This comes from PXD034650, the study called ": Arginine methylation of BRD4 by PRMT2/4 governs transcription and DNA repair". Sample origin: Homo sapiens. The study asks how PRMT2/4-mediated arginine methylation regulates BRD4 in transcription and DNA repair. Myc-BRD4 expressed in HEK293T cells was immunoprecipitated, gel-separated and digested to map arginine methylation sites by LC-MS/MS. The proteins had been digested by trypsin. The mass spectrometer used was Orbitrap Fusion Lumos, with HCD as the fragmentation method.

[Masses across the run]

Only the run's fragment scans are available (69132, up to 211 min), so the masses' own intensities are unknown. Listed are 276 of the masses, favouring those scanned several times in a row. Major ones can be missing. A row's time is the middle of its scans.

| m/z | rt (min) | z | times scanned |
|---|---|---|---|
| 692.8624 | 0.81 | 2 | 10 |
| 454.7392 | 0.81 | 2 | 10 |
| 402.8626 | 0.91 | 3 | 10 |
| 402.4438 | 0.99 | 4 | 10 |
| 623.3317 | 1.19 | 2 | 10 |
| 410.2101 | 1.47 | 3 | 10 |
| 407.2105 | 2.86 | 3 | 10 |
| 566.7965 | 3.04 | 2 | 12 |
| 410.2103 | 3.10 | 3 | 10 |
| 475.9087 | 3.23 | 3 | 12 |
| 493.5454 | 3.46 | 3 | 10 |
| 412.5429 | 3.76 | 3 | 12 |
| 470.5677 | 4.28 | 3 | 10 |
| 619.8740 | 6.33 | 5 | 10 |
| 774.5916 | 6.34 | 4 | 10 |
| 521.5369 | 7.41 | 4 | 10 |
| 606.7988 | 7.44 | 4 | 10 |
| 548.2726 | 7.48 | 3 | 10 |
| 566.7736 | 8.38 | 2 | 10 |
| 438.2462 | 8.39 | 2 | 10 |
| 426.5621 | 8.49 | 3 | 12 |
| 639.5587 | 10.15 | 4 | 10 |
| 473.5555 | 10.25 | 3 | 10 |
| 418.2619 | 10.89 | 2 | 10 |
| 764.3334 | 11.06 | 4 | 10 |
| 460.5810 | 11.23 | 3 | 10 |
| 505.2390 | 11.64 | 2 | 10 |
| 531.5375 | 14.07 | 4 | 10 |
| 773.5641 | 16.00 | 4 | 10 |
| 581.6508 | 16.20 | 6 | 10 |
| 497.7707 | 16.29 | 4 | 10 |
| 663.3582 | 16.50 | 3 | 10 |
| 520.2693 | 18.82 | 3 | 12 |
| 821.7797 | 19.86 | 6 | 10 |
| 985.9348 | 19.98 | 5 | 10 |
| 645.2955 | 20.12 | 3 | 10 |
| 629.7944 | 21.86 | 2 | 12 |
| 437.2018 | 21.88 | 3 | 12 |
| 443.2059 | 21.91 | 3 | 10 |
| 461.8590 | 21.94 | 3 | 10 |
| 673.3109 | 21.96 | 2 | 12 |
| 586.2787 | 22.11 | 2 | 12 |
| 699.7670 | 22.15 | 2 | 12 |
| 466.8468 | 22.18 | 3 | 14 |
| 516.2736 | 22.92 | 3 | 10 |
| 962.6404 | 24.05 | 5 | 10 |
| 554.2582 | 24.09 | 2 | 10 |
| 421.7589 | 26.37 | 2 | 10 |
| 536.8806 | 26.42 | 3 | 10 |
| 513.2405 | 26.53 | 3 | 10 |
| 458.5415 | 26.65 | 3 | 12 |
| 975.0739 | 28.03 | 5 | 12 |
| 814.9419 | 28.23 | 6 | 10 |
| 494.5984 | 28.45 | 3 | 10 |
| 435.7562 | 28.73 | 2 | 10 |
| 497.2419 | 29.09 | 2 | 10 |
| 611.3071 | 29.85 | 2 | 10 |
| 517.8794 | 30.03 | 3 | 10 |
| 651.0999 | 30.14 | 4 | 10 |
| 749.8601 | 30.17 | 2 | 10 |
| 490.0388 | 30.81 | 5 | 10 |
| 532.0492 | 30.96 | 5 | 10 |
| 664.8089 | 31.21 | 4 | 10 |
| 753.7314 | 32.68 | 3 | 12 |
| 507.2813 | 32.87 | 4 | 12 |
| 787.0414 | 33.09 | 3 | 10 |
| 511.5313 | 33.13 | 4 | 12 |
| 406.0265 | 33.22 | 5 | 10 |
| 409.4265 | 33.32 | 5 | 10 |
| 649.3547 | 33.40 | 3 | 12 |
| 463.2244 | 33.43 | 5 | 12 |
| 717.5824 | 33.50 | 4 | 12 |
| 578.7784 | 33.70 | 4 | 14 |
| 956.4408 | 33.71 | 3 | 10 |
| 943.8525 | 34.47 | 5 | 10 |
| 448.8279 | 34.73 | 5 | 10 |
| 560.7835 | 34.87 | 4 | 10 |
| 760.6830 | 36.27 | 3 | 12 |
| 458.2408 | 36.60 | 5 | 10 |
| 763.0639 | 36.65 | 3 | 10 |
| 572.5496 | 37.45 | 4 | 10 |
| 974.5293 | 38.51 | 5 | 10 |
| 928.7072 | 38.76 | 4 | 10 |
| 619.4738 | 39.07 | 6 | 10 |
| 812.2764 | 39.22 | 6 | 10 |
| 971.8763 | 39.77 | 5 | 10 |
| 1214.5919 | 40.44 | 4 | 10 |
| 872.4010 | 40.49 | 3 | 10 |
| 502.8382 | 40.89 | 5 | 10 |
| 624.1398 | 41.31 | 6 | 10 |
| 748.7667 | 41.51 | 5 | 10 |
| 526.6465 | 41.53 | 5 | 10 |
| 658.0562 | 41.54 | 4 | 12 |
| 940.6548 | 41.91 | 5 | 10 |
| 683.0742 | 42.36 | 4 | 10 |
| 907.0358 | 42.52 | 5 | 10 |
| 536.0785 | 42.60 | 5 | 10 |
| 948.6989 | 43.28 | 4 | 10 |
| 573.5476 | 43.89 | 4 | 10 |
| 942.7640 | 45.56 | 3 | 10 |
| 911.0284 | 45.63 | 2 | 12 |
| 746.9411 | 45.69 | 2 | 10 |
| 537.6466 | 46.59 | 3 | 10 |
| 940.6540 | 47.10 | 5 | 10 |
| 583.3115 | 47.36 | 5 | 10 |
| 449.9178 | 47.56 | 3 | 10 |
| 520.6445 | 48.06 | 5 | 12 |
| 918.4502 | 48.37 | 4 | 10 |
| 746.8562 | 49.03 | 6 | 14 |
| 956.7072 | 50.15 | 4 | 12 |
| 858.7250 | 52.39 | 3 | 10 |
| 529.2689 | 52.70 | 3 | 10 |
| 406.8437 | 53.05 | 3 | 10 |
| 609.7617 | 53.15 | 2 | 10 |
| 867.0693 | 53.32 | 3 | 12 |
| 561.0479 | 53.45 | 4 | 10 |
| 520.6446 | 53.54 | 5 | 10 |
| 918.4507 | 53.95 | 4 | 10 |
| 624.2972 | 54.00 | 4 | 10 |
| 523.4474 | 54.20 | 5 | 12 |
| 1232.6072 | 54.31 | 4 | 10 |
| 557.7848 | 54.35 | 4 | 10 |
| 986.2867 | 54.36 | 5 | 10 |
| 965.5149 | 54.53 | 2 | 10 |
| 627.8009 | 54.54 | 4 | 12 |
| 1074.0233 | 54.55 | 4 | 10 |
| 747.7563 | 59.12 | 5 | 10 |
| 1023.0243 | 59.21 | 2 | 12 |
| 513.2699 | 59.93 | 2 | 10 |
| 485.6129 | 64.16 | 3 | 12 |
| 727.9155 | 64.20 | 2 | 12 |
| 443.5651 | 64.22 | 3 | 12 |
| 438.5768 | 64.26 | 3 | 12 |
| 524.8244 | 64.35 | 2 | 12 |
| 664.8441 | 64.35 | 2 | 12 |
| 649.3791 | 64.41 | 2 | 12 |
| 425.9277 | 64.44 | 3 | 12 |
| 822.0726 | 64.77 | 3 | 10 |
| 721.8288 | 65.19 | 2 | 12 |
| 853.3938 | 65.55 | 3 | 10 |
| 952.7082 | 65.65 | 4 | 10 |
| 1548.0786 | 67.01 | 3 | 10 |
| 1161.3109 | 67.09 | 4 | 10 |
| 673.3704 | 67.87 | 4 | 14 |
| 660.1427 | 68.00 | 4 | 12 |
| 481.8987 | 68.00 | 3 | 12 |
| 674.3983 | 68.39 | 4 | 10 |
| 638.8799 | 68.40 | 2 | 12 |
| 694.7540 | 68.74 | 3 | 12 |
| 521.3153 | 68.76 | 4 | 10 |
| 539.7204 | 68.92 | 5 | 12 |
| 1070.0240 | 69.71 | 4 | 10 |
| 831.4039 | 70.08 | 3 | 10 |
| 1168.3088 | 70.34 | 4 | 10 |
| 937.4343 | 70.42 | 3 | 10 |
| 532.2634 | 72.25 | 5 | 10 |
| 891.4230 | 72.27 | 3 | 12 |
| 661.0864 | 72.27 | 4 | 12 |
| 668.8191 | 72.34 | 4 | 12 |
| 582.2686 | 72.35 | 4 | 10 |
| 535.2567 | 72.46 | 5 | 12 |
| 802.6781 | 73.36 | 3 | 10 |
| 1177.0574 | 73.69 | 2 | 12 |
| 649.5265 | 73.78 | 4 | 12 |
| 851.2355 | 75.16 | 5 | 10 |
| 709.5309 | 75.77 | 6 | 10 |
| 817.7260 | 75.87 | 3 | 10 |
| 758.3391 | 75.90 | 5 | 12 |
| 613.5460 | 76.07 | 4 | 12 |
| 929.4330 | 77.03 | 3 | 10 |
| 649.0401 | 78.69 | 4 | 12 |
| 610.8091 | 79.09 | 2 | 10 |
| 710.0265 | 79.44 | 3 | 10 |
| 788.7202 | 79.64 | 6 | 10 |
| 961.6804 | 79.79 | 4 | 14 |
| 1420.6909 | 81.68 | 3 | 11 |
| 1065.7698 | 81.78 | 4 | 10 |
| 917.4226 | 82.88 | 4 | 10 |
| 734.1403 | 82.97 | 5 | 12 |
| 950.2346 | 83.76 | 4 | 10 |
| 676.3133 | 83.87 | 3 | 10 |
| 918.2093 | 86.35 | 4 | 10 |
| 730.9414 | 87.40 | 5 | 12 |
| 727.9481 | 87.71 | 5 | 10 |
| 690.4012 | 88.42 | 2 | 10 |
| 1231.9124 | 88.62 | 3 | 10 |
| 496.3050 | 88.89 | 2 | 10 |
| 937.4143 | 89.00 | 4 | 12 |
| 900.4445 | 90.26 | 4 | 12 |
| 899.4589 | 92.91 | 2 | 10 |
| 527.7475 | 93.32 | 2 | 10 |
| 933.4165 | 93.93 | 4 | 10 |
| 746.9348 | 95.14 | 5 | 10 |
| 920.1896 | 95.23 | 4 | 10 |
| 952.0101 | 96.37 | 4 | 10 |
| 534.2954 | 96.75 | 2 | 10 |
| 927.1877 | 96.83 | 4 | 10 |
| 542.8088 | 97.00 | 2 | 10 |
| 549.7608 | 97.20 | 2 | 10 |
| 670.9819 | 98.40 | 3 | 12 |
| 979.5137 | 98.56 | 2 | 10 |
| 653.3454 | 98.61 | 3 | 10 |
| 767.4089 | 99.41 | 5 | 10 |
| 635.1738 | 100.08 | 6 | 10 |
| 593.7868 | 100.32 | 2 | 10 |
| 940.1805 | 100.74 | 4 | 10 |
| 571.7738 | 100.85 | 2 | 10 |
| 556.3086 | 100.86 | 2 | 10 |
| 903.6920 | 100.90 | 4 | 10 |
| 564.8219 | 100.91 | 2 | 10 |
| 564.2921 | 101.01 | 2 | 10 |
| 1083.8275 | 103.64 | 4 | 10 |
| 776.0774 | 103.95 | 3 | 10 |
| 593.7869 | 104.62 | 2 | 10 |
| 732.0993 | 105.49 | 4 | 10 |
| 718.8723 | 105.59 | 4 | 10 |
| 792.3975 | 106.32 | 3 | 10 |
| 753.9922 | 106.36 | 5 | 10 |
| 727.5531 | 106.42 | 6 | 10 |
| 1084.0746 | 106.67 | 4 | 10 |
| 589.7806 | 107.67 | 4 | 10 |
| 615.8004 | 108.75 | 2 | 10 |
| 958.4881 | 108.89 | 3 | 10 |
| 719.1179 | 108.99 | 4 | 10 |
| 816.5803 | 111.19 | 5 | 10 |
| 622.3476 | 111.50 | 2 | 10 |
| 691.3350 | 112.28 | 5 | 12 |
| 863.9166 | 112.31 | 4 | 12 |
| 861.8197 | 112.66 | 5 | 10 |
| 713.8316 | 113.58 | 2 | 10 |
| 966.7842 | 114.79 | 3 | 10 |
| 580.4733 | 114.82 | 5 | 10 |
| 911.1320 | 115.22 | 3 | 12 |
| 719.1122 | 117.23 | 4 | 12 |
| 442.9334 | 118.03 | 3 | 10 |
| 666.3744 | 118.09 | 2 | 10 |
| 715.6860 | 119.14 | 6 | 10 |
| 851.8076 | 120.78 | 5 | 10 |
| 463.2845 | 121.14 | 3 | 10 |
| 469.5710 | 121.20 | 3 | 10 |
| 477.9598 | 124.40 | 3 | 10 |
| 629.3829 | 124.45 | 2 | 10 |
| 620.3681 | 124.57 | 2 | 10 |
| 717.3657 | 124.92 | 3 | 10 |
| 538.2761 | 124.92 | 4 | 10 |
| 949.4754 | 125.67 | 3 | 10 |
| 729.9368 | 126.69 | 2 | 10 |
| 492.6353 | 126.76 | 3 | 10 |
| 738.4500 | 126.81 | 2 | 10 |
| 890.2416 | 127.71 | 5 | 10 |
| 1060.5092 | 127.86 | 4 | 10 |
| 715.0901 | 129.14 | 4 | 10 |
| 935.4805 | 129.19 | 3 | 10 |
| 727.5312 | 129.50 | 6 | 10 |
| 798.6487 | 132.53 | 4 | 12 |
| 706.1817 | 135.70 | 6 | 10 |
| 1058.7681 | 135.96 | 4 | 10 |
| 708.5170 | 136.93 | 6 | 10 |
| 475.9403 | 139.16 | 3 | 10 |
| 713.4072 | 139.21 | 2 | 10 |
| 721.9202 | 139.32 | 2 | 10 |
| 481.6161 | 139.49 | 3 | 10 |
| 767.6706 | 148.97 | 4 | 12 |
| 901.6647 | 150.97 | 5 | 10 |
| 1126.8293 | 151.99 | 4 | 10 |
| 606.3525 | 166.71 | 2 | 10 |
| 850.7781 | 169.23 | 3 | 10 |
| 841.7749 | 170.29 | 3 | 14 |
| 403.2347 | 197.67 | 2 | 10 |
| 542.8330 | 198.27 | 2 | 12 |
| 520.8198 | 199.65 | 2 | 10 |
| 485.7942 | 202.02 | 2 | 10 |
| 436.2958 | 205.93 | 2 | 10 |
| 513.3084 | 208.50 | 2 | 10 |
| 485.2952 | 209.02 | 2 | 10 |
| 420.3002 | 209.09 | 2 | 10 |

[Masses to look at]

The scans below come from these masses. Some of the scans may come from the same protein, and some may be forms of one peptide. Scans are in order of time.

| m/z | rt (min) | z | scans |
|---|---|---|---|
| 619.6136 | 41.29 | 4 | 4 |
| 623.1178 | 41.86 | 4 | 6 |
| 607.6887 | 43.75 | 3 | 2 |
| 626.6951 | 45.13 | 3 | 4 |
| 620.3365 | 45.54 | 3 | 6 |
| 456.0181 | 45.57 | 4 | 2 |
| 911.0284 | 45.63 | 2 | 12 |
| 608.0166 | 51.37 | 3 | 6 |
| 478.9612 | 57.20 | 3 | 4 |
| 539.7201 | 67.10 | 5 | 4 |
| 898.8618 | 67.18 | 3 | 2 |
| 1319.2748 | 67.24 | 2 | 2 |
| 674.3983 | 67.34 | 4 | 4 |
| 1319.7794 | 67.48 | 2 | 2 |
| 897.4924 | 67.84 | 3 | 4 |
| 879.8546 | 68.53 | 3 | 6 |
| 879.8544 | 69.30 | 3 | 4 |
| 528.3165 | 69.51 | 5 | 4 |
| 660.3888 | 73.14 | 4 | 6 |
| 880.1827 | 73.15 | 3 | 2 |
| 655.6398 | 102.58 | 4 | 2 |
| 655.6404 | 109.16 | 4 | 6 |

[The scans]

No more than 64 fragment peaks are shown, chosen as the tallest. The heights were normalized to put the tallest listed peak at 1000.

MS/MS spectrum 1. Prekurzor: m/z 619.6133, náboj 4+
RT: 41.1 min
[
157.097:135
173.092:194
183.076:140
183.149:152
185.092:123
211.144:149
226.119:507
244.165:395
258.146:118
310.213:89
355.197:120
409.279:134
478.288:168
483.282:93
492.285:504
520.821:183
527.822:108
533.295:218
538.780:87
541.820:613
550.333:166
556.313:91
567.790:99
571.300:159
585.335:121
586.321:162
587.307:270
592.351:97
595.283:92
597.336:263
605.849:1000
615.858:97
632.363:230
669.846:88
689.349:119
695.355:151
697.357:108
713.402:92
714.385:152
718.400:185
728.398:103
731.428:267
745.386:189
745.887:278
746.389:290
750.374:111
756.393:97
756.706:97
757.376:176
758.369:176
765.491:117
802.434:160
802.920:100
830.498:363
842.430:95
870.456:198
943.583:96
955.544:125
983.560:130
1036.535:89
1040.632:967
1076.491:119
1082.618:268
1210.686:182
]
Best hit: KQELRAASVVQPQPLVVVKEEK 90%
Explained peaks:
533.295,y4
632.363,y5
731.428,y6
830.498,y7
943.583,y8
1040.632,y9
520.821,y9++
983.560,b9
492.285,b9++
1082.618,b10
541.820,b10++
1210.686,b11
605.849,b11++
718.400,b13++
258.146,y2-H2O
185.092,b3-NH3++
355.197,b6-NH3++
483.282,b9-H2O++
597.336,b11-NH3++
183.149,internal-PL-CO
211.144,internal-PL
226.119,internal-QP
310.213,internal-PLV
409.279,internal-PLVV

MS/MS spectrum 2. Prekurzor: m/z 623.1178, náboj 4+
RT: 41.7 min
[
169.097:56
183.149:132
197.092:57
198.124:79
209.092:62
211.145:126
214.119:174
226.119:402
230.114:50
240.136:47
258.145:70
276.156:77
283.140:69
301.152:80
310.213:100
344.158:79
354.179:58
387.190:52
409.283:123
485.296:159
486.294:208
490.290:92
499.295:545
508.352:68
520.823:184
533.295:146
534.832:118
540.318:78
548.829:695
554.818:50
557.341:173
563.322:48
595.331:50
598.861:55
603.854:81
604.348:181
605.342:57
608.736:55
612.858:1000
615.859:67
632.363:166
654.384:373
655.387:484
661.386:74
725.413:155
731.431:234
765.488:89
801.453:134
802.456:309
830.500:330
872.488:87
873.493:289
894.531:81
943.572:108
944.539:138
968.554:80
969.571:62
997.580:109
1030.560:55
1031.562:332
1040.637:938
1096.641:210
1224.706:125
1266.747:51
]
Relative to scan 1, this peptide measures about 14.02 Da heavier. The peaks in common include that scan's y4, y5, y6, y7, y9 and y9++. Moved by the same mass, divided by the ion's charge: that scan's b9 to 997.580, b9++ to 499.295, b10 to 1096.641, b10++ to 548.829, b11 to 1224.706.
Best hit: K[+14.0157]QELRAASVVQPQPLVVVKEEK 65%; KQELR[+14.0157]AASVVQPQPLVVVKEEK 30%
Localization is not certain.
Explained peaks (best match):
276.156,y2
533.295,y4
632.363,y5
731.431,y6
830.500,y7
1040.637,y9
520.823,y9++
997.580,b9
499.295,b9++
1096.641,b10
548.829,b10++
1224.706,b11
612.858,b11++
661.386,b12++
725.413,b13++
258.145,y2-H2O
387.190,y3-H2O
490.290,b9-H2O++
540.318,b10-NH3++
603.854,b11-H2O++
604.348,b11-NH3++
183.149,internal-PL-CO
198.124,internal-QP-CO
211.145,internal-PL
226.119,internal-QP
230.114,internal-AAS
310.213,internal-PLV
354.179,internal-QPQ
409.283,internal-PLVV
508.352,internal-PLVVV

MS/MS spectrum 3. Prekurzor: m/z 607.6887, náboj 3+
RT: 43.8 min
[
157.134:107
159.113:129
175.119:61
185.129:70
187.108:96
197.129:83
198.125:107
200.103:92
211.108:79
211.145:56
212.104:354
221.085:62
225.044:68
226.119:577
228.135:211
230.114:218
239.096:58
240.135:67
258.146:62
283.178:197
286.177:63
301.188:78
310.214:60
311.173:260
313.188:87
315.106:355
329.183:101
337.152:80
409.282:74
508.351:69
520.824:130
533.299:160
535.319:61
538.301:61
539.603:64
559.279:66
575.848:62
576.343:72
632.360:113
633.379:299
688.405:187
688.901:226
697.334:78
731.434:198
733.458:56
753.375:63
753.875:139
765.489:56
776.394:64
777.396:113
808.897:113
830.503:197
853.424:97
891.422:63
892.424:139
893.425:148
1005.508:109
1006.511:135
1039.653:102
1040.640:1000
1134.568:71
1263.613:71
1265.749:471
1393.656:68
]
Against scan 1, the neutral mass is about 654.38 Da lighter. Shared peaks include scan 1's y4, y5, y6, y7, y9 and y9++. Shifted by that mass: scan 1's b9 to 329.183 (b4 here).
Best hit: AASVVQPQPLVVVKEEK 99%
Explained peaks:
533.299,y4
632.360,y5
731.434,y6
830.503,y7
1040.640,y9
520.824,y9++
1265.749,y11
633.379,y11++
230.114,b3
329.183,b4
258.146,y2-H2O
575.848,y10-H2O++
576.343,y10-NH3++
688.405,y12-H2O++
688.901,y12-NH3++
212.104,b3-H2O
311.173,b4-H2O
538.301,b6-H2O
301.188,a4
159.113,internal-SV-CO
187.108,internal-SV
198.125,internal-QP-CO
211.145,internal-PL
226.119,internal-QP
228.135,internal-VQ
286.177,internal-SVV
310.214,internal-PLV
409.282,internal-PLVV
508.351,internal-PLVVV

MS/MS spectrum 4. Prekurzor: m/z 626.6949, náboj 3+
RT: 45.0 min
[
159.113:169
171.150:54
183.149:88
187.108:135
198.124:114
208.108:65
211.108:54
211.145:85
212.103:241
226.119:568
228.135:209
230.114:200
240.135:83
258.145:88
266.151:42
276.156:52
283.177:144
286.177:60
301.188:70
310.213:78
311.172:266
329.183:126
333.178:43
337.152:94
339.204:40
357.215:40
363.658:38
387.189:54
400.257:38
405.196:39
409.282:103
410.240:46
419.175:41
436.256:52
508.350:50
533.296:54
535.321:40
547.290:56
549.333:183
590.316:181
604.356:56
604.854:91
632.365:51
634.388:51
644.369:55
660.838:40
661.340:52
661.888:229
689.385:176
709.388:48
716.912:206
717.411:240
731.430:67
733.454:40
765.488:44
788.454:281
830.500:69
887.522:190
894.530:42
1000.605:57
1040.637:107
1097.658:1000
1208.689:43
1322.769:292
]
Relative to scan 3, this peptide measures about 57.02 Da heavier. The peaks in common include that scan's b3 and b4. Shifted by that mass: scan 3's y4 to 590.316, y5 to 689.385, y6 to 788.454, y7 to 887.522, y9 to 1097.658.
Best hit: AASVVQPQPLVVVK[+57.0215]EEK 65%
Explained peaks:
276.156,y2
405.196,y3
590.316,y4
689.385,y5
788.454,y6
887.522,y7
1000.605,y8
1097.658,y9
549.333,y9++
1322.769,y11
661.888,y11++
230.114,b3
329.183,b4
258.145,y2-H2O
387.189,y3-H2O
1208.689,y10-NH3
604.356,y10-H2O++
604.854,y10-NH3++
716.912,y12-H2O++
717.411,y12-NH3++
212.103,b3-H2O
311.172,b4-H2O
410.240,b5-H2O
301.188,a4
159.113,internal-SV-CO
183.149,internal-PL-CO
187.108,internal-SV
198.124,internal-QP-CO
211.145,internal-PL
226.119,internal-QP
228.135,internal-VQ
286.177,internal-SVV
310.213,internal-PLV
339.204,internal-QPL
357.215,internal-ASVV
409.282,internal-PLVV
436.256,internal-PQPL
508.350,internal-PLVVV

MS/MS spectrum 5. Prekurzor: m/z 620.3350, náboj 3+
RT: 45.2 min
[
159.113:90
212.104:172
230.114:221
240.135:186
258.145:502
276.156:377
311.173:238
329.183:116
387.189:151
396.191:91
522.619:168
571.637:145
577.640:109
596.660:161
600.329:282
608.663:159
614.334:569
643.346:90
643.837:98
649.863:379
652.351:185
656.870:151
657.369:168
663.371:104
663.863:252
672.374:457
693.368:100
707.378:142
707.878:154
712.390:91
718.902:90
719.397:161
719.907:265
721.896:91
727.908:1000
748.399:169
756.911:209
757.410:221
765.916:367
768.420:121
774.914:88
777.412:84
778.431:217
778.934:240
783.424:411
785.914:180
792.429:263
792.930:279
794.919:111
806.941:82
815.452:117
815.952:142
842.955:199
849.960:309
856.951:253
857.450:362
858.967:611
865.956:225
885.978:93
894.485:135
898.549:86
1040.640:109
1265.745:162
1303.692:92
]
Best hit: no reliable match

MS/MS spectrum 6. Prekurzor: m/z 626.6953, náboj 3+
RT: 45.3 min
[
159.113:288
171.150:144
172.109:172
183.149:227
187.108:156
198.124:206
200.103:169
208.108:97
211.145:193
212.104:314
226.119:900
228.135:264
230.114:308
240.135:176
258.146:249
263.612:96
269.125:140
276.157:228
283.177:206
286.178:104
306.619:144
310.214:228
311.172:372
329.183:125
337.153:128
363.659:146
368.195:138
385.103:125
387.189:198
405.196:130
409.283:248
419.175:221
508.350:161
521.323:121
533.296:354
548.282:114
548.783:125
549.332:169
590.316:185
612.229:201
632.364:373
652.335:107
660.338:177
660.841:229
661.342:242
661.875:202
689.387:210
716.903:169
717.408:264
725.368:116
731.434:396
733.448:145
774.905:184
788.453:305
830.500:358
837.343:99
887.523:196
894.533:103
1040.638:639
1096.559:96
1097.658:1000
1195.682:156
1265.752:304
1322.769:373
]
Compared with scan 3, this peptide measures about 57.02 Da heavier. The peaks in common include scan 3's b3 and b4. Shifted by that mass: that scan's y4 to 590.316, y5 to 689.387, y6 to 788.453, y7 to 887.523, y9 to 1097.658.
Best hit: AASVVQPQPLVVVK[+57.0215]EEK 55%
Explained peaks:
276.157,y2
405.196,y3
590.316,y4
689.387,y5
788.453,y6
887.523,y7
1097.658,y9
549.332,y9++
1322.769,y11
230.114,b3
329.183,b4
258.146,y2-H2O
387.189,y3-H2O
717.408,y12-NH3++
212.104,b3-H2O
311.172,b4-H2O
286.178,internal-SVV
310.214,internal-PLV
409.283,internal-PLVV
508.350,internal-PLVVV

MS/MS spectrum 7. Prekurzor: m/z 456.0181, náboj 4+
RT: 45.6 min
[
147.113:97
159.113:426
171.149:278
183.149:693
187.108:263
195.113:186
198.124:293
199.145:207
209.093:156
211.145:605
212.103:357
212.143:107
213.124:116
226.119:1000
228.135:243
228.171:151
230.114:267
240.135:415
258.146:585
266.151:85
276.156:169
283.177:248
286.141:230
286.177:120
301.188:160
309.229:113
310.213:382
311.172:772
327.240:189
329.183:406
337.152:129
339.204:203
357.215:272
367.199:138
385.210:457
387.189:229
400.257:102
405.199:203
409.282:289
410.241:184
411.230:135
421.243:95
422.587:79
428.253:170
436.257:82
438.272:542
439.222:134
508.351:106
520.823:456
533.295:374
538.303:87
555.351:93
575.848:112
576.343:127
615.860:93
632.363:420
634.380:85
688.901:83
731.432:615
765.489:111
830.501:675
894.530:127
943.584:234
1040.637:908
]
The same neutral mass as scan 3, in a different charge state, but 2 min later. The peaks in common include scan 3's b3, b4, y4, y5, y6, y7, y9 and y9++.
Best hit: AASVVQPQPLVVVKEEK 99%
Explained peaks:
147.113,y1
276.156,y2
405.199,y3
533.295,y4
632.363,y5
731.432,y6
830.501,y7
943.584,y8
1040.637,y9
520.823,y9++
422.587,y11+++
230.114,b3
329.183,b4
428.253,b5
258.146,y2-H2O
387.189,y3-H2O
357.215,y6-H2O++
575.848,y10-H2O++
576.343,y10-NH3++
688.901,y12-NH3++
212.103,b3-H2O
311.172,b4-H2O
410.241,b5-H2O
538.303,b6-H2O
301.188,a4
400.257,a5
159.113,internal-SV-CO
171.149,internal-VV-CO
183.149,internal-PL-CO
187.108,internal-SV
198.124,internal-QP-CO
199.145,internal-VV
211.145,internal-PL
226.119,internal-QP
228.135,internal-VQ
228.171,internal-VK
286.177,internal-SVV
310.213,internal-PLV
327.240,internal-VVK
339.204,internal-QPL
409.282,internal-PLVV
436.257,internal-PQPL
438.272,internal-QPLV
508.351,internal-PLVVV

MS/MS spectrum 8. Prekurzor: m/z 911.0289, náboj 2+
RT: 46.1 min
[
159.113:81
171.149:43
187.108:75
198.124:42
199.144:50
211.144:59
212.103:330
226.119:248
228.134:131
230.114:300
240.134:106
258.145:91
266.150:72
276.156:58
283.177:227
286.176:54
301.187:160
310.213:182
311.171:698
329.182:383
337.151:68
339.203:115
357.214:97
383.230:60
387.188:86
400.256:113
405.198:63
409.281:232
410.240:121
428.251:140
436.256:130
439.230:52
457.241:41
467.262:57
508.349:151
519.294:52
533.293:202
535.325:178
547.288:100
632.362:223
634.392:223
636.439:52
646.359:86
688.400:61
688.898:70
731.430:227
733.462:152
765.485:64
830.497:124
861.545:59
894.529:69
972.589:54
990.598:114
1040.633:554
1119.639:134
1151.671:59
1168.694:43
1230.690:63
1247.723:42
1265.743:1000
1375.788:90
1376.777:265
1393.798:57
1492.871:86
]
Same neutral mass as scan 7, at another charge. The peaks in common include scan 7's b5, y2, y3, y4, y5, y6, y7 and y9.
Best hit: AASVVQPQPLVVVKEEK 99%
Explained peaks:
276.156,y2
405.198,y3
533.293,y4
632.362,y5
731.430,y6
830.497,y7
1040.633,y9
1168.694,y10
1265.743,y11
1393.798,y12
1492.871,y13
230.114,b3
329.182,b4
428.251,b5
258.145,y2-H2O
387.188,y3-H2O
1151.671,y10-NH3
1375.788,y12-H2O
1376.777,y12-NH3
688.400,y12-H2O++
688.898,y12-NH3++
212.103,b3-H2O
311.171,b4-H2O
410.240,b5-H2O
301.187,a4
400.256,a5
159.113,internal-SV-CO
171.149,internal-VV-CO
187.108,internal-SV
198.124,internal-QP-CO
199.144,internal-VV
211.144,internal-PL
226.119,internal-QP
228.134,internal-VQ
286.176,internal-SVV
310.213,internal-PLV
339.203,internal-QPL
357.214,internal-VKE
409.281,internal-PLVV
436.256,internal-PQPL
508.349,internal-PLVVV
535.325,internal-PQPLV
634.392,internal-PQPLVV

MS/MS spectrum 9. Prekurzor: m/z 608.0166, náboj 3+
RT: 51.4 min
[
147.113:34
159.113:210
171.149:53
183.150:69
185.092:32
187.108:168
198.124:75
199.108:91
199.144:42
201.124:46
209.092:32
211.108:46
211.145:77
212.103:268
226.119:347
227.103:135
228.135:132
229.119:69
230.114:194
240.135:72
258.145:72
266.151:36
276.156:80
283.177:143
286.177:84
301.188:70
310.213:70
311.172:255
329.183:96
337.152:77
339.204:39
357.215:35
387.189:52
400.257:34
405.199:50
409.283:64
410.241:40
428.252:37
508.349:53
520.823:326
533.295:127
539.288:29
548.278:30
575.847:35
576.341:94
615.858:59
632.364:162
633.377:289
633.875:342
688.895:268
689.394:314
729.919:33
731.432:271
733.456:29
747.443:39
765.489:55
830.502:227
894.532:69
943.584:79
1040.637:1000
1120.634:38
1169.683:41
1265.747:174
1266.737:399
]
Relative to scan 3, the neutral mass is about 0.98 Da heavier. Recurring here: that scan's b3, b4, y4, y5, y6, y7, y9 and y9++. Moved by the same mass, divided by the ion's charge: scan 3's y11 to 1266.737, y11++ to 633.875.
Best hit: AASVVQPQ[+0.9840]PLVVVKEEK 95%
Explained peaks:
147.113,y1
276.156,y2
405.199,y3
533.295,y4
632.364,y5
731.432,y6
830.502,y7
943.584,y8
1040.637,y9
520.823,y9++
1169.683,y10
1266.737,y11
633.875,y11++
230.114,b3
329.183,b4
428.252,b5
258.145,y2-H2O
387.189,y3-H2O
357.215,y6-H2O++
576.341,y10-H2O++
688.895,y12-H2O++
689.394,y12-NH3++
212.103,b3-H2O
311.172,b4-H2O
410.241,b5-H2O
539.288,b6-NH3
301.188,a4
400.257,a5
159.113,internal-SV-CO
171.149,internal-VV-CO
183.150,internal-PL-CO
187.108,internal-SV
198.124,internal-QP-CO
199.108,internal-PQ[+0.9840]-CO
199.144,internal-VV
211.145,internal-PL
226.119,internal-QP
227.103,internal-PQ[+0.9840]
228.135,internal-VQ
286.177,internal-SVV
310.213,internal-PLV
409.283,internal-PLVV
508.349,internal-PLVVV

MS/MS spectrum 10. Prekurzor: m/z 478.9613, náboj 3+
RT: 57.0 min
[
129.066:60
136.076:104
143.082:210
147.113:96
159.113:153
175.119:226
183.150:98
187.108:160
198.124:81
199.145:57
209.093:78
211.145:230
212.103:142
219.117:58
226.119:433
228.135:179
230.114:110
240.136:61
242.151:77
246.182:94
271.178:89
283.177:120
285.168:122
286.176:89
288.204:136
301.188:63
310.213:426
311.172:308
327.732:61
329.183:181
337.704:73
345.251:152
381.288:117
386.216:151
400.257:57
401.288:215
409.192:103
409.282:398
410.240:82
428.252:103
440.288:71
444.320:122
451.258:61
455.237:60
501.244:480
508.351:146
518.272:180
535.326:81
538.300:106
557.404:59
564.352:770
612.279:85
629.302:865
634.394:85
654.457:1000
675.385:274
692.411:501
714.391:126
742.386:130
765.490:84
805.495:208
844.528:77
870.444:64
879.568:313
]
Relative to scan 8, this peptide measures about 386.18 Da lighter. Recurring here: that scan's b3, b4 and b5. Moved by the same mass: scan 8's y4 to 147.113 (y1 here), y5 to 246.182 (y2 here), y6 to 345.251 (y3 here), y7 to 444.320 (y4 here), y9 to 654.457 (y6 here).
Best hit: AASVVQPQPLVVVK 99%
Explained peaks:
147.113,y1
246.182,y2
345.251,y3
444.320,y4
557.404,y5
654.457,y6
327.732,y6++
879.568,y8
440.288,y8++
143.082,b2
230.114,b3
329.183,b4
428.252,b5
765.490,y7-NH3
212.103,b3-H2O
311.172,b4-H2O
410.240,b5-H2O
538.300,b6-H2O
301.188,a4
400.257,a5
286.176,internal-SVV
310.213,internal-PLV
409.282,internal-PLVV
508.351,internal-PLVVV
535.326,internal-PQPLV
634.394,internal-PQPLVV

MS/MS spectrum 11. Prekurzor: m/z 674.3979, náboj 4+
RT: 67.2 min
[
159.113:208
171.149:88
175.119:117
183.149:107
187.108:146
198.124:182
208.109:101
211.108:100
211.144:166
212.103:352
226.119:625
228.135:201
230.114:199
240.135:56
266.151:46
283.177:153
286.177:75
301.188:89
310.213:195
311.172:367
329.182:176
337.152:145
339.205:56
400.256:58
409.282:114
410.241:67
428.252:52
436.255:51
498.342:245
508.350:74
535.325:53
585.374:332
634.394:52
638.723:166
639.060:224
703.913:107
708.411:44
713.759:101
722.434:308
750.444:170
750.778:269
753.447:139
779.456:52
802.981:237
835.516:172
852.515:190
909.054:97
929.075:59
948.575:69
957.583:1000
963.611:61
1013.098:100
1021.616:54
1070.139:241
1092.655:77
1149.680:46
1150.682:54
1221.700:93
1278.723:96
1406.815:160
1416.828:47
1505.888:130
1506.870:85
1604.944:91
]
Best hit: AASVVQPQPLVVVK[+57.0215]EEKIHSPIIR 30%; AASVVQPQPLVVVKE[+57.0215]EKIHSPIIR 25%; AASVVQPQPLVVVKEE[+57.0215]KIHSPIIR 20%
Localization is not certain.
Explained peaks (best match):
175.119,y1
498.342,y4
585.374,y5
722.434,y6
835.516,y7
963.611,y8
1092.655,y9
1221.700,y10
1406.815,y11
703.913,y11++
1505.888,y12
753.447,y12++
1604.944,y13
802.981,y13++
852.515,y14++
909.054,y15++
957.583,y16++
638.723,y16+++
1021.616,y17++
1070.139,y18++
713.759,y18+++
230.114,b3
329.182,b4
428.252,b5
948.575,y16-H2O++
1013.098,y17-NH3++
212.103,b3-H2O
311.172,b4-H2O
410.241,b5-H2O
301.188,a4
400.256,a5
159.113,internal-SV-CO
183.149,internal-PL-CO
187.108,internal-SV
198.124,internal-QP-CO
211.144,internal-PL
226.119,internal-QP
228.135,internal-VQ
286.177,internal-SVV
310.213,internal-PLV
339.205,internal-QPL
409.282,internal-PLVV
436.255,internal-PQPL
508.350,internal-PLVVV
535.325,internal-PQPLV
634.394,internal-PQPLVV
639.060,y16+++ isotope

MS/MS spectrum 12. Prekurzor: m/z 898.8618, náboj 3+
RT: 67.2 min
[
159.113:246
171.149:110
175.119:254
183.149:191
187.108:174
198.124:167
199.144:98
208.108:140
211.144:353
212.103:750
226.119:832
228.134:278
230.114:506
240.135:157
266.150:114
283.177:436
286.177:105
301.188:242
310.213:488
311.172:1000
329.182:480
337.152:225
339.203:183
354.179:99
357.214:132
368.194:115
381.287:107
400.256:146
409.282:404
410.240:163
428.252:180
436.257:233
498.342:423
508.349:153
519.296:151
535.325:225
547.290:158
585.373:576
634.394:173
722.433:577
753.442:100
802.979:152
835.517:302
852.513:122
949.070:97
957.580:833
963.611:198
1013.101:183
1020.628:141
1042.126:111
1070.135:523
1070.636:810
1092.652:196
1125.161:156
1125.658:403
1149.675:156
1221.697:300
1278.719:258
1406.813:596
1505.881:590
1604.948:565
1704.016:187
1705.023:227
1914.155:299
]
Best hit: AASVVQPQPLVVVK[+57.0215]EEKIHSPIIR 20%; AASVVQPQPLVVVKEE[+57.0215]KIHSPIIR 20%; AASVVQPQPLVVVKE[+57.0215]EKIHSPIIR 20%; AASVVQPQPLVVVKEEK[+57.0215]IHSPIIR 15%
Localization is not certain.
Explained peaks (best match):
175.119,y1
498.342,y4
585.373,y5
722.433,y6
835.517,y7
963.611,y8
1092.652,y9
1221.697,y10
1406.813,y11
1505.881,y12
753.442,y12++
1604.948,y13
802.979,y13++
1704.016,y14
852.513,y14++
1914.155,y16
957.580,y16++
1070.135,y18++
230.114,b3
329.182,b4
428.252,b5
949.070,y16-NH3++
1013.101,y17-NH3++
1125.161,y19-H2O++
1125.658,y19-NH3++
212.103,b3-H2O
311.172,b4-H2O
410.240,b5-H2O
301.188,a4
400.256,a5
159.113,internal-SV-CO
171.149,internal-VV-CO
183.149,internal-PL-CO
187.108,internal-SV
198.124,internal-QP-CO
199.144,internal-VV
211.144,internal-PL
226.119,internal-QP
228.134,internal-VQ
286.177,internal-SVV
310.213,internal-PLV
339.203,internal-QPL
354.179,internal-QPQ
357.214,internal-ASVV
409.282,internal-PLVV
436.257,internal-PQPL
508.349,internal-PLVVV
535.325,internal-PQPLV
634.394,internal-PQPLVV
1070.636,y18++ isotope
1705.023,y14 isotope

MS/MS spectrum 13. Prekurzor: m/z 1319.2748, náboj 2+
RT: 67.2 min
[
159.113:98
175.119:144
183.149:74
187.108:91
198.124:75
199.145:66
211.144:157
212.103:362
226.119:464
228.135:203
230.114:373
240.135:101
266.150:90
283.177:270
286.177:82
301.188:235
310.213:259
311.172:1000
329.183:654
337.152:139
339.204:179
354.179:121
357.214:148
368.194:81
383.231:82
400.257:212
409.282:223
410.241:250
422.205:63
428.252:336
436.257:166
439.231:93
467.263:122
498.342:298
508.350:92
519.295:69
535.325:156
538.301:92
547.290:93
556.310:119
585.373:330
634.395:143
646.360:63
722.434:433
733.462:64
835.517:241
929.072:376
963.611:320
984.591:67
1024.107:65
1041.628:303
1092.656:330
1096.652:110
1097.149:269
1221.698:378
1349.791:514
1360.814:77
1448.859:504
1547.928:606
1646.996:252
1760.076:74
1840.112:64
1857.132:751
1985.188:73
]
Relative to scan 3, this peptide measures about 816.49 Da heavier. Recurring here: scan 3's b3 and b4. Shifted by that mass: scan 3's y4 to 1349.791 (y11 here), y5 to 1448.859 (y12 here), y6 to 1547.928 (y13 here), y7 to 1646.996 (y14 here), y9 to 1857.132 (y16 here).
Best hit: AASVVQPQPLVVVKEEKIHSPIIR 99%
Explained peaks:
175.119,y1
498.342,y4
585.373,y5
722.434,y6
835.517,y7
963.611,y8
1092.656,y9
1221.698,y10
1349.791,y11
1448.859,y12
1547.928,y13
1646.996,y14
1760.076,y15
1857.132,y16
929.072,y16++
1985.188,y17
1041.628,y18++
230.114,b3
329.183,b4
428.252,b5
556.310,b6
1840.112,y16-NH3
984.591,y17-NH3++
1096.652,y19-H2O++
1097.149,y19-NH3++
212.103,b3-H2O
311.172,b4-H2O
410.241,b5-H2O
538.301,b6-H2O
301.188,a4
400.257,a5
159.113,internal-SV-CO
183.149,internal-PL-CO
187.108,internal-SV
198.124,internal-QP-CO
199.145,internal-VV
211.144,internal-PL
226.119,internal-QP
228.135,internal-VQ
286.177,internal-SVV
310.213,internal-PLV
339.204,internal-QPL
354.179,internal-QPQ
357.214,internal-VKE
409.282,internal-PLVV
436.257,internal-PQPL
508.350,internal-PLVVV
535.325,internal-PQPLV
634.395,internal-PQPLVV

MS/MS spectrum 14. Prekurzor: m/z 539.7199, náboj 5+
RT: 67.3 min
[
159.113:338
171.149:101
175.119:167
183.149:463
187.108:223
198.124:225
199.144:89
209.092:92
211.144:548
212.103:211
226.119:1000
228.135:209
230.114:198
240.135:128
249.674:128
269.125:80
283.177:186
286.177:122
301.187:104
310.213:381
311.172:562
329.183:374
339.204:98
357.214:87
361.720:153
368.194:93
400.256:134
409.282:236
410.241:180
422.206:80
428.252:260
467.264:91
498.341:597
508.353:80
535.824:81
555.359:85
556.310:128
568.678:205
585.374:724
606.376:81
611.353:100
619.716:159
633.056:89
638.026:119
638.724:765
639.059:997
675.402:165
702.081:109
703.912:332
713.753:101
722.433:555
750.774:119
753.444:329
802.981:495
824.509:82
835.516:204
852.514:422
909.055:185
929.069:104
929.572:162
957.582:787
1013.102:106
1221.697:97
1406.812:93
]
Best hit: not identified

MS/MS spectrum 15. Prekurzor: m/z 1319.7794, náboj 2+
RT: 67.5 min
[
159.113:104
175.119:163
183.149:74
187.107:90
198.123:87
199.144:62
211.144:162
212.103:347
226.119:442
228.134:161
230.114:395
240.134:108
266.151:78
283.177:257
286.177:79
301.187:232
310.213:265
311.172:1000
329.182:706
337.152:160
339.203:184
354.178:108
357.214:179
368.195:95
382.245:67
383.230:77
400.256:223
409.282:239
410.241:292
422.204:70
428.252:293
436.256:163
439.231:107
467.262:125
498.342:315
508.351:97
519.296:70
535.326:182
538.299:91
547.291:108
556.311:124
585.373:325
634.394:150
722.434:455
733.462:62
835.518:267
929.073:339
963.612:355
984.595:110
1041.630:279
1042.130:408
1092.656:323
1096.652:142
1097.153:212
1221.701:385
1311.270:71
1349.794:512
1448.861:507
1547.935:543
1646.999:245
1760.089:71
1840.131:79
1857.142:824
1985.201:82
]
Best hit: AASVVQPQPLVVVKEEKIHSPIIR picked at isotope +1 99%
Explained peaks:
175.119,y1
498.342,y4
585.373,y5
722.434,y6
835.518,y7
963.612,y8
1092.656,y9
1221.701,y10
1349.794,y11
1448.861,y12
1547.935,y13
1646.999,y14
1760.089,y15
1857.142,y16
929.073,y16++
1985.201,y17
1041.630,y18++
230.114,b3
329.182,b4
428.252,b5
556.311,b6
984.595,y17-NH3++
1096.652,y19-H2O++
1097.153,y19-NH3++
212.103,b3-H2O
311.172,b4-H2O
410.241,b5-H2O
538.299,b6-H2O
301.187,a4
400.256,a5
159.113,internal-SV-CO
183.149,internal-PL-CO
187.107,internal-SV
198.123,internal-QP-CO
199.144,internal-VV
211.144,internal-PL
226.119,internal-QP
228.134,internal-VQ
286.177,internal-SVV
310.213,internal-PLV
339.203,internal-QPL
354.178,internal-QPQ
357.214,internal-VKE
409.282,internal-PLVV
436.256,internal-PQPL
508.351,internal-PLVVV
535.326,internal-PQPLV
634.394,internal-PQPLVV
1042.130,y18++ isotope

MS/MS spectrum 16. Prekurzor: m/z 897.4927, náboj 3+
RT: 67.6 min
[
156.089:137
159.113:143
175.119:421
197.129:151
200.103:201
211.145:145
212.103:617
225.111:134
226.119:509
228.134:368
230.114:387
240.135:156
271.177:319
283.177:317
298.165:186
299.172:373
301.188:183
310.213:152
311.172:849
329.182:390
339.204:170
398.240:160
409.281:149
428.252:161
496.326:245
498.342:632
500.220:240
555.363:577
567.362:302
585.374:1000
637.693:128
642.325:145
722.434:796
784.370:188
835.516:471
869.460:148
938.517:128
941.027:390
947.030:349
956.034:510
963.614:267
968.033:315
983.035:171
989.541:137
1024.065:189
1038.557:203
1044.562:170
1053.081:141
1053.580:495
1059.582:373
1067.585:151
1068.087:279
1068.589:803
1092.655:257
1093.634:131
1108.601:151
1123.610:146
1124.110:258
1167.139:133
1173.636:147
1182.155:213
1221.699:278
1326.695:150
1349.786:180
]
Best hit: not identified

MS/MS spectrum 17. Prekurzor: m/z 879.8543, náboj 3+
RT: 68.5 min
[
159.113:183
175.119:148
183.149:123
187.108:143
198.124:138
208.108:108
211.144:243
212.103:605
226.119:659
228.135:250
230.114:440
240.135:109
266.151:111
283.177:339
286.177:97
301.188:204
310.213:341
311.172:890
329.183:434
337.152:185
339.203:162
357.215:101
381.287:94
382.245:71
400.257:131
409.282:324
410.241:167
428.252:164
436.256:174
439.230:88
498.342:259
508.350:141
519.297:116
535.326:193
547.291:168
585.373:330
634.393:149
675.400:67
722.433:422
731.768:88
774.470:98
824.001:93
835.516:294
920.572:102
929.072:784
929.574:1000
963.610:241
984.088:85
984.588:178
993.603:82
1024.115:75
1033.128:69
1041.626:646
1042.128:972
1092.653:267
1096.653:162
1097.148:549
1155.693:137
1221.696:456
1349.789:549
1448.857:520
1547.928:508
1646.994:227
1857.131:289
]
The same neutral mass as scan 13, at another charge. Shared peaks include scan 13's y10, y11, y12, y13, y14, y16, y16++ and y18++.
Best hit: AASVVQPQPLVVVKEEKIHSPIIR 99%
Explained peaks:
175.119,y1
498.342,y4
585.373,y5
722.433,y6
835.516,y7
963.610,y8
1092.653,y9
1221.696,y10
1349.789,y11
675.400,y11++
1448.857,y12
1547.928,y13
774.470,y13++
1646.994,y14
824.001,y14++
1857.131,y16
929.072,y16++
1041.626,y18++
230.114,b3
329.183,b4
428.252,b5
984.088,y17-H2O++
984.588,y17-NH3++
1096.653,y19-H2O++
1097.148,y19-NH3++
212.103,b3-H2O
311.172,b4-H2O
410.241,b5-H2O
301.188,a4
400.257,a5
159.113,internal-SV-CO
183.149,internal-PL-CO
187.108,internal-SV
198.124,internal-QP-CO
211.144,internal-PL
226.119,internal-QP
228.135,internal-VQ
286.177,internal-SVV
310.213,internal-PLV
339.203,internal-QPL
357.215,internal-VKE
409.282,internal-PLVV
436.256,internal-PQPL
508.350,internal-PLVVV
535.326,internal-PQPLV
634.393,internal-PQPLVV
929.574,y16++ isotope
1042.128,y18++ isotope

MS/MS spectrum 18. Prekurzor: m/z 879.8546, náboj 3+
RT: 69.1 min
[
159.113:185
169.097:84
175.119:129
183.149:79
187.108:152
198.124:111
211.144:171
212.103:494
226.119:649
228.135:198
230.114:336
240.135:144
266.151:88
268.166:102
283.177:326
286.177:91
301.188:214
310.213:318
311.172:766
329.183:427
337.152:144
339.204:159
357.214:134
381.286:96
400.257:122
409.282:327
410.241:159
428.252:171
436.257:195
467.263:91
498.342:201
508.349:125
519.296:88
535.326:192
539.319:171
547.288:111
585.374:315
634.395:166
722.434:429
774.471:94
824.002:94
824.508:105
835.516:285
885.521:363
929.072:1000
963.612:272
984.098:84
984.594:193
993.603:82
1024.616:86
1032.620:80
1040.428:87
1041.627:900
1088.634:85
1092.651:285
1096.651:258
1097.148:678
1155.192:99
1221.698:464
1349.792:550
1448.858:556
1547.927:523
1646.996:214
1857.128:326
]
Same precursor as scan 17. Shared peaks include that scan's y12, y13, y13++, y14, y14++, y16, y16++ and y18++.
Best hit: AASVVQPQPLVVVKEEKIHSPIIR 99%
Explained peaks:
175.119,y1
498.342,y4
585.374,y5
722.434,y6
835.516,y7
963.612,y8
1092.651,y9
1221.698,y10
1349.792,y11
1448.858,y12
1547.927,y13
774.471,y13++
1646.996,y14
824.002,y14++
1857.128,y16
929.072,y16++
1041.627,y18++
1155.192,y20++
230.114,b3
329.183,b4
428.252,b5
984.098,y17-H2O++
984.594,y17-NH3++
1032.620,y18-H2O++
1096.651,y19-H2O++
1097.148,y19-NH3++
212.103,b3-H2O
311.172,b4-H2O
410.241,b5-H2O
301.188,a4
400.257,a5
159.113,internal-SV-CO
169.097,internal-SV-H2O
183.149,internal-PL-CO
187.108,internal-SV
198.124,internal-QP-CO
211.144,internal-PL
226.119,internal-QP
228.135,internal-VQ
268.166,internal-SVV-H2O
286.177,internal-SVV
310.213,internal-PLV
339.204,internal-QPL
357.214,internal-VKE
409.282,internal-PLVV
436.257,internal-PQPL
508.349,internal-PLVVV
535.326,internal-PQPLV
634.395,internal-PQPLVV
824.508,y14++ isotope

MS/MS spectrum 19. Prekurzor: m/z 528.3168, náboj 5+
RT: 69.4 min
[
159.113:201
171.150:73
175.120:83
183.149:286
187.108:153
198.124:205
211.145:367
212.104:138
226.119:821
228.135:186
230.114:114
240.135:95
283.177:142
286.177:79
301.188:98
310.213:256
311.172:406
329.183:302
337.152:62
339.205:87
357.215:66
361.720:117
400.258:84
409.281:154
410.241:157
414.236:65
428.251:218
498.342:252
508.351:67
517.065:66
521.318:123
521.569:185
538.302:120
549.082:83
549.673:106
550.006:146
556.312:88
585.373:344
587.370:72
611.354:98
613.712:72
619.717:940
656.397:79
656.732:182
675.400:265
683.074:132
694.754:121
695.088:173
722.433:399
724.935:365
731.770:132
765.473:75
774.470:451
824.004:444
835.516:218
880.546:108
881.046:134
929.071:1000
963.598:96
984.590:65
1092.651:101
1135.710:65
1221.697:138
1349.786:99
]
Same neutral mass as scan 18, at another charge and at about the same time. Shared peaks include scan 18's y6, y7, y9, y10, y11, y13++, y14++ and y16++.
Best hit: AASVVQPQPLVVVKEEKIHSPIIR 99%
Explained peaks:
175.120,y1
498.342,y4
585.373,y5
722.433,y6
361.720,y6++
835.516,y7
1092.651,y9
1221.697,y10
611.354,y10++
1349.786,y11
675.400,y11++
724.935,y12++
774.470,y13++
824.004,y14++
549.673,y14+++
880.546,y15++
587.370,y15+++
929.071,y16++
619.717,y16+++
694.754,y18+++
230.114,b3
329.183,b4
428.251,b5
556.312,b6
984.590,y17-NH3++
212.104,b3-H2O
311.172,b4-H2O
410.241,b5-H2O
538.302,b6-H2O
301.188,a4
400.258,a5
159.113,internal-SV-CO
183.149,internal-PL-CO
187.108,internal-SV
198.124,internal-QP-CO
211.145,internal-PL
226.119,internal-QP
228.135,internal-VQ
286.177,internal-SVV
310.213,internal-PLV
339.205,internal-QPL
357.215,internal-VKE
409.281,internal-PLVV
414.236,internal-SVVQ
508.351,internal-PLVVV
550.006,y14+++ isotope
695.088,y18+++ isotope
881.046,y15++ isotope

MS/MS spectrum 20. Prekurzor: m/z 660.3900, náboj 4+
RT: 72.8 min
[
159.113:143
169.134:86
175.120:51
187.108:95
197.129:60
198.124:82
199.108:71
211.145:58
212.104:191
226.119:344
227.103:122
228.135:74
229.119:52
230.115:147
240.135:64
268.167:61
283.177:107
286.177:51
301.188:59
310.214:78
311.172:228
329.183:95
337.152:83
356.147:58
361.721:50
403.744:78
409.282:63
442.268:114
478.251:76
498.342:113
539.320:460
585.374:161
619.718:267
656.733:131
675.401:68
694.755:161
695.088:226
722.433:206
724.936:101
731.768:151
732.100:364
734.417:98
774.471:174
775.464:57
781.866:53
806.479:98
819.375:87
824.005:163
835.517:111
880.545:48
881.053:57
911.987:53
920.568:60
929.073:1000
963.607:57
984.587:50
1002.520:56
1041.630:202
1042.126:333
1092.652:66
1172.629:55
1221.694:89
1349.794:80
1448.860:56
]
Relative to scan 19, the neutral mass is about 0.98 Da heavier. The peaks in common include scan 19's y11++, y12++, y13++, y14++, y15++, y16++, y16+++ and y18+++.
Best hit: AASVVQ[+0.9840]PQPLVVVKEEKIHSPIIR 55%; AASVVQPQ[+0.9840]PLVVVKEEKIHSPIIR 25%; AASVVQPQPLVVVKEEKIHSPIIR picked at isotope +1 20%
Explained peaks (best match):
175.120,y1
498.342,y4
585.374,y5
722.433,y6
361.721,y6++
835.517,y7
963.607,y8
1092.652,y9
1221.694,y10
1349.794,y11
675.401,y11++
1448.860,y12
724.936,y12++
774.471,y13++
824.005,y14++
880.545,y15++
929.073,y16++
619.718,y16+++
1041.630,y18++
694.755,y18+++
230.115,b3
329.183,b4
920.568,y16-NH3++
984.587,y17-NH3++
212.104,b3-H2O
311.172,b4-H2O
301.188,a4
159.113,internal-SV-CO
187.108,internal-SV
198.124,internal-PQ-CO
199.108,internal-Q[+0.9840]P-CO
211.145,internal-PL
226.119,internal-PQ
227.103,internal-Q[+0.9840]P
229.119,internal-VQ[+0.9840]
268.167,internal-SVV-H2O
286.177,internal-SVV
310.214,internal-PLV
409.282,internal-PLVV
695.088,y18+++ isotope
881.053,y15++ isotope
1042.126,y18++ isotope

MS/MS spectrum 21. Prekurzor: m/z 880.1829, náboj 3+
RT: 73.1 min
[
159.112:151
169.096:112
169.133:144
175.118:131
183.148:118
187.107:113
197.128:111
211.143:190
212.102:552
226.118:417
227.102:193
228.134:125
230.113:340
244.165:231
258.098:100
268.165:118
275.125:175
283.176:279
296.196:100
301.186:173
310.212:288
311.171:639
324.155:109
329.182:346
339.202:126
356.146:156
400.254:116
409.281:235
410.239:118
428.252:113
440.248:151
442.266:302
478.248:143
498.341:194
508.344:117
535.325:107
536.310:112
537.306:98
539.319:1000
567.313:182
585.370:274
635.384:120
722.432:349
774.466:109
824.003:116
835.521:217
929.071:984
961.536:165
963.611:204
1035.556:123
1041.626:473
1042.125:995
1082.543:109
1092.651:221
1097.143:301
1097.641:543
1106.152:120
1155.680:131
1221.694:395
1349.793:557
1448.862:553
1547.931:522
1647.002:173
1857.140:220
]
Compared with scan 19, the neutral mass is about 0.98 Da heavier. Shared peaks include scan 19's y6, y7, y9, y10, y11, y13++, y14++ and y16++.
Best hit: AASVVQ[+0.9840]PQPLVVVKEEKIHSPIIR 60%; AASVVQPQ[+0.9840]PLVVVKEEKIHSPIIR 40%
Localization is not certain.
Explained peaks (best match):
175.118,y1
498.341,y4
585.370,y5
722.432,y6
835.521,y7
963.611,y8
1092.651,y9
1221.694,y10
1349.793,y11
1448.862,y12
1547.931,y13
774.466,y13++
1647.002,y14
824.003,y14++
1857.140,y16
929.071,y16++
1041.626,y18++
1106.152,y19++
1155.680,y20++
230.113,b3
329.182,b4
428.252,b5
1097.143,y19-H2O++
1097.641,y19-NH3++
212.102,b3-H2O
311.171,b4-H2O
410.239,b5-H2O
301.186,a4
400.254,a5
159.112,internal-SV-CO
169.096,internal-SV-H2O
183.148,internal-PL-CO
187.107,internal-SV
211.143,internal-PL
226.118,internal-PQ
227.102,internal-Q[+0.9840]P
310.212,internal-PLV
339.202,internal-QPL
409.281,internal-PLVV
535.325,internal-PQPLV
1042.125,y18++ isotope

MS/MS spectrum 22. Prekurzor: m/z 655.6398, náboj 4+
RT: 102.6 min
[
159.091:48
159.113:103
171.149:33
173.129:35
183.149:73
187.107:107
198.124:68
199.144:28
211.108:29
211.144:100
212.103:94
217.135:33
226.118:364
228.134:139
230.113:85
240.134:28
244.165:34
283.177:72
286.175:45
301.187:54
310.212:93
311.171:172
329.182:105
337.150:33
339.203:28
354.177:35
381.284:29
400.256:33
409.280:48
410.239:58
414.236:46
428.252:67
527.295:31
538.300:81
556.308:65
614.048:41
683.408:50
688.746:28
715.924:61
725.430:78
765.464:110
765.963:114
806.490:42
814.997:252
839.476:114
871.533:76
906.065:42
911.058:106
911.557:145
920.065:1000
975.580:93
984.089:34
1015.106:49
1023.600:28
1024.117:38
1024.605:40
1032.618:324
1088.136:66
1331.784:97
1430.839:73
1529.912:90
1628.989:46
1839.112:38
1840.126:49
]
Best hit: AASVVQPQPLVVVKEEKIHS[-18.0106]PIIR 20%; AASVVQPQPLVVVKE[-18.0106]EKIHSPIIR 5%; AASVVQPQPLVVVKEE[-18.0106]KIHSPIIR 5%
Localization is not certain.
Explained peaks (best match):
1331.784,y11
1430.839,y12
715.924,y12++
1529.912,y13
765.464,y13++
1628.989,y14
814.997,y14++
871.533,y15++
1839.112,y16
920.065,y16++
984.089,y17++
1032.618,y18++
688.746,y18+++
230.113,b3
329.182,b4
428.252,b5
556.308,b6
400.256,y7-H2O++
806.490,y14-NH3++
911.058,y16-H2O++
911.557,y16-NH3++
975.580,y17-NH3++
1023.600,y18-H2O++
1024.117,y18-NH3++
1088.136,y19-NH3++
212.103,b3-H2O
311.171,b4-H2O
410.239,b5-H2O
538.300,b6-H2O
301.187,a4
159.113,internal-SV-CO
171.149,internal-VV-CO
183.149,internal-PL-CO
187.107,internal-SV
198.124,internal-QP-CO
199.144,internal-VV
211.144,internal-PL
226.118,internal-QP
228.134,internal-VQ
286.175,internal-SVV
310.212,internal-PLV
339.203,internal-QPL
354.177,internal-QPQ
409.280,internal-PLVV
414.236,internal-SVVQ
765.963,y13++ isotope
1840.126,y16 isotope

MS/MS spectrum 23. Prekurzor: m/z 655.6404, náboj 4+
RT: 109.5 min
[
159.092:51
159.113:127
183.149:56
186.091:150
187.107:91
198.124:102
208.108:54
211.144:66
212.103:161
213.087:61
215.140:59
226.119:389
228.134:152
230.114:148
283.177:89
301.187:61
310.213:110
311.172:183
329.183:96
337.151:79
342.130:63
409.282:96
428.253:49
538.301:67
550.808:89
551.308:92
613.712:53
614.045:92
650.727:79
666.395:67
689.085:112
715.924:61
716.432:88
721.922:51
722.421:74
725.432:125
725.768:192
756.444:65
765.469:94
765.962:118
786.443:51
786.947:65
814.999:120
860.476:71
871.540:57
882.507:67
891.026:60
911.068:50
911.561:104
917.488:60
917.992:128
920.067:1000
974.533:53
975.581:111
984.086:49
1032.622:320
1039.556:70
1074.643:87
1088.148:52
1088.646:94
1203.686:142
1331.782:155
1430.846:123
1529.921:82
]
Best hit: AASVVQPQPLVVVKEE[-18.0106]KIHSPIIR 50%; AASVVQPQPLVVVKEEKIHS[-18.0106]PIIR 25%; AASVVQPQPLVVVKE[-18.0106]EKIHSPIIR 15%
Localization is not certain.
Explained peaks (best match):
1074.643,y9
1203.686,y10
1331.782,y11
666.395,y11++
1430.846,y12
715.924,y12++
1529.921,y13
765.469,y13++
814.999,y14++
871.540,y15++
920.067,y16++
613.712,y16+++
1032.622,y18++
230.114,b3
329.183,b4
428.253,b5
911.068,y16-H2O++
911.561,y16-NH3++
975.581,y17-NH3++
212.103,b3-H2O
311.172,b4-H2O
538.301,b6-H2O
974.533,b10-NH3
301.187,a4
159.113,internal-SV-CO
183.149,internal-PL-CO
187.107,internal-SV
198.124,internal-QP-CO
211.144,internal-PL
226.119,internal-QP
228.134,internal-VQ
310.213,internal-PLV
409.282,internal-PLVV
614.045,y16+++ isotope
716.432,y12++ isotope

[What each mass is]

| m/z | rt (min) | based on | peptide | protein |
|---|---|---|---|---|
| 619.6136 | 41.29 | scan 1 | KQELRAASVVQPQPLVVVKEEK | BRD4 |
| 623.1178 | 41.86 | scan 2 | K[+14.0157]QELRAASVVQPQPLVVVKEEK (site uncertain) | BRD4 |
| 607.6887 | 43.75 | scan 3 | AASVVQPQPLVVVKEEK | BRD4 |
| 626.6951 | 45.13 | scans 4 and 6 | AASVVQPQPLVVVK[+57.0215]EEK (uncertain) | BRD4, if the peptide is right |
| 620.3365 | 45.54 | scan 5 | unassigned | - |
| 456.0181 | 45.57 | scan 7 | AASVVQPQPLVVVKEEK | BRD4 |
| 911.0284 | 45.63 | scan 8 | AASVVQPQPLVVVKEEK | BRD4 |
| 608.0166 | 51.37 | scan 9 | AASVVQPQ[+0.9840]PLVVVKEEK | BRD4 |
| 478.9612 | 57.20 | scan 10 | AASVVQPQPLVVVK | BRD4 |
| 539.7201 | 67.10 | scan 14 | unassigned | - |
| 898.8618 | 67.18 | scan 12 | AASVVQPQPLVVVK[+57.0215]EEKIHSPIIR (only a guess) | BRD4, if the peptide is right |
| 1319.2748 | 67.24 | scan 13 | AASVVQPQPLVVVKEEKIHSPIIR | BRD4 |
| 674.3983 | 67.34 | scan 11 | AASVVQPQPLVVVK[+57.0215]EEKIHSPIIR (only a guess) | BRD4, if the peptide is right |
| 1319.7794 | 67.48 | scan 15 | AASVVQPQPLVVVKEEKIHSPIIR picked at isotope +1 | BRD4 |
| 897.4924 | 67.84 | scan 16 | unassigned | - |
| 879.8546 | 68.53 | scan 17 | AASVVQPQPLVVVKEEKIHSPIIR | BRD4 |
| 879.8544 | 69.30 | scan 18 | AASVVQPQPLVVVKEEKIHSPIIR | BRD4 |
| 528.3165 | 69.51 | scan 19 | AASVVQPQPLVVVKEEKIHSPIIR | BRD4 |
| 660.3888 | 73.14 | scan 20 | AASVVQ[+0.9840]PQPLVVVKEEKIHSPIIR (modification uncertain) | BRD4 |
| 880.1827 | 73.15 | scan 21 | AASVVQ[+0.9840]PQPLVVVKEEKIHSPIIR (site uncertain) | BRD4 |
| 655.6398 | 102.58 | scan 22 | AASVVQPQPLVVVKEEKIHS[-18.0106]PIIR (only a guess) | BRD4, if the peptide is right |
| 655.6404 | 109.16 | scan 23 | AASVVQPQPLVVVKEE[-18.0106]KIHSPIIR (site uncertain) | BRD4 |

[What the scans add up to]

- Scans 1, 2, 3, 7, 8, 9, 10, 13, 15, 17, 18, 19, 20, 21 and 23: 4 peptides of Bromodomain-containing protein 4 (BRD4, O60885). These scans cover residues 1093-1121 of its 1362 residues. Scans 4, 6, 11, 12 and 22 may belong here too.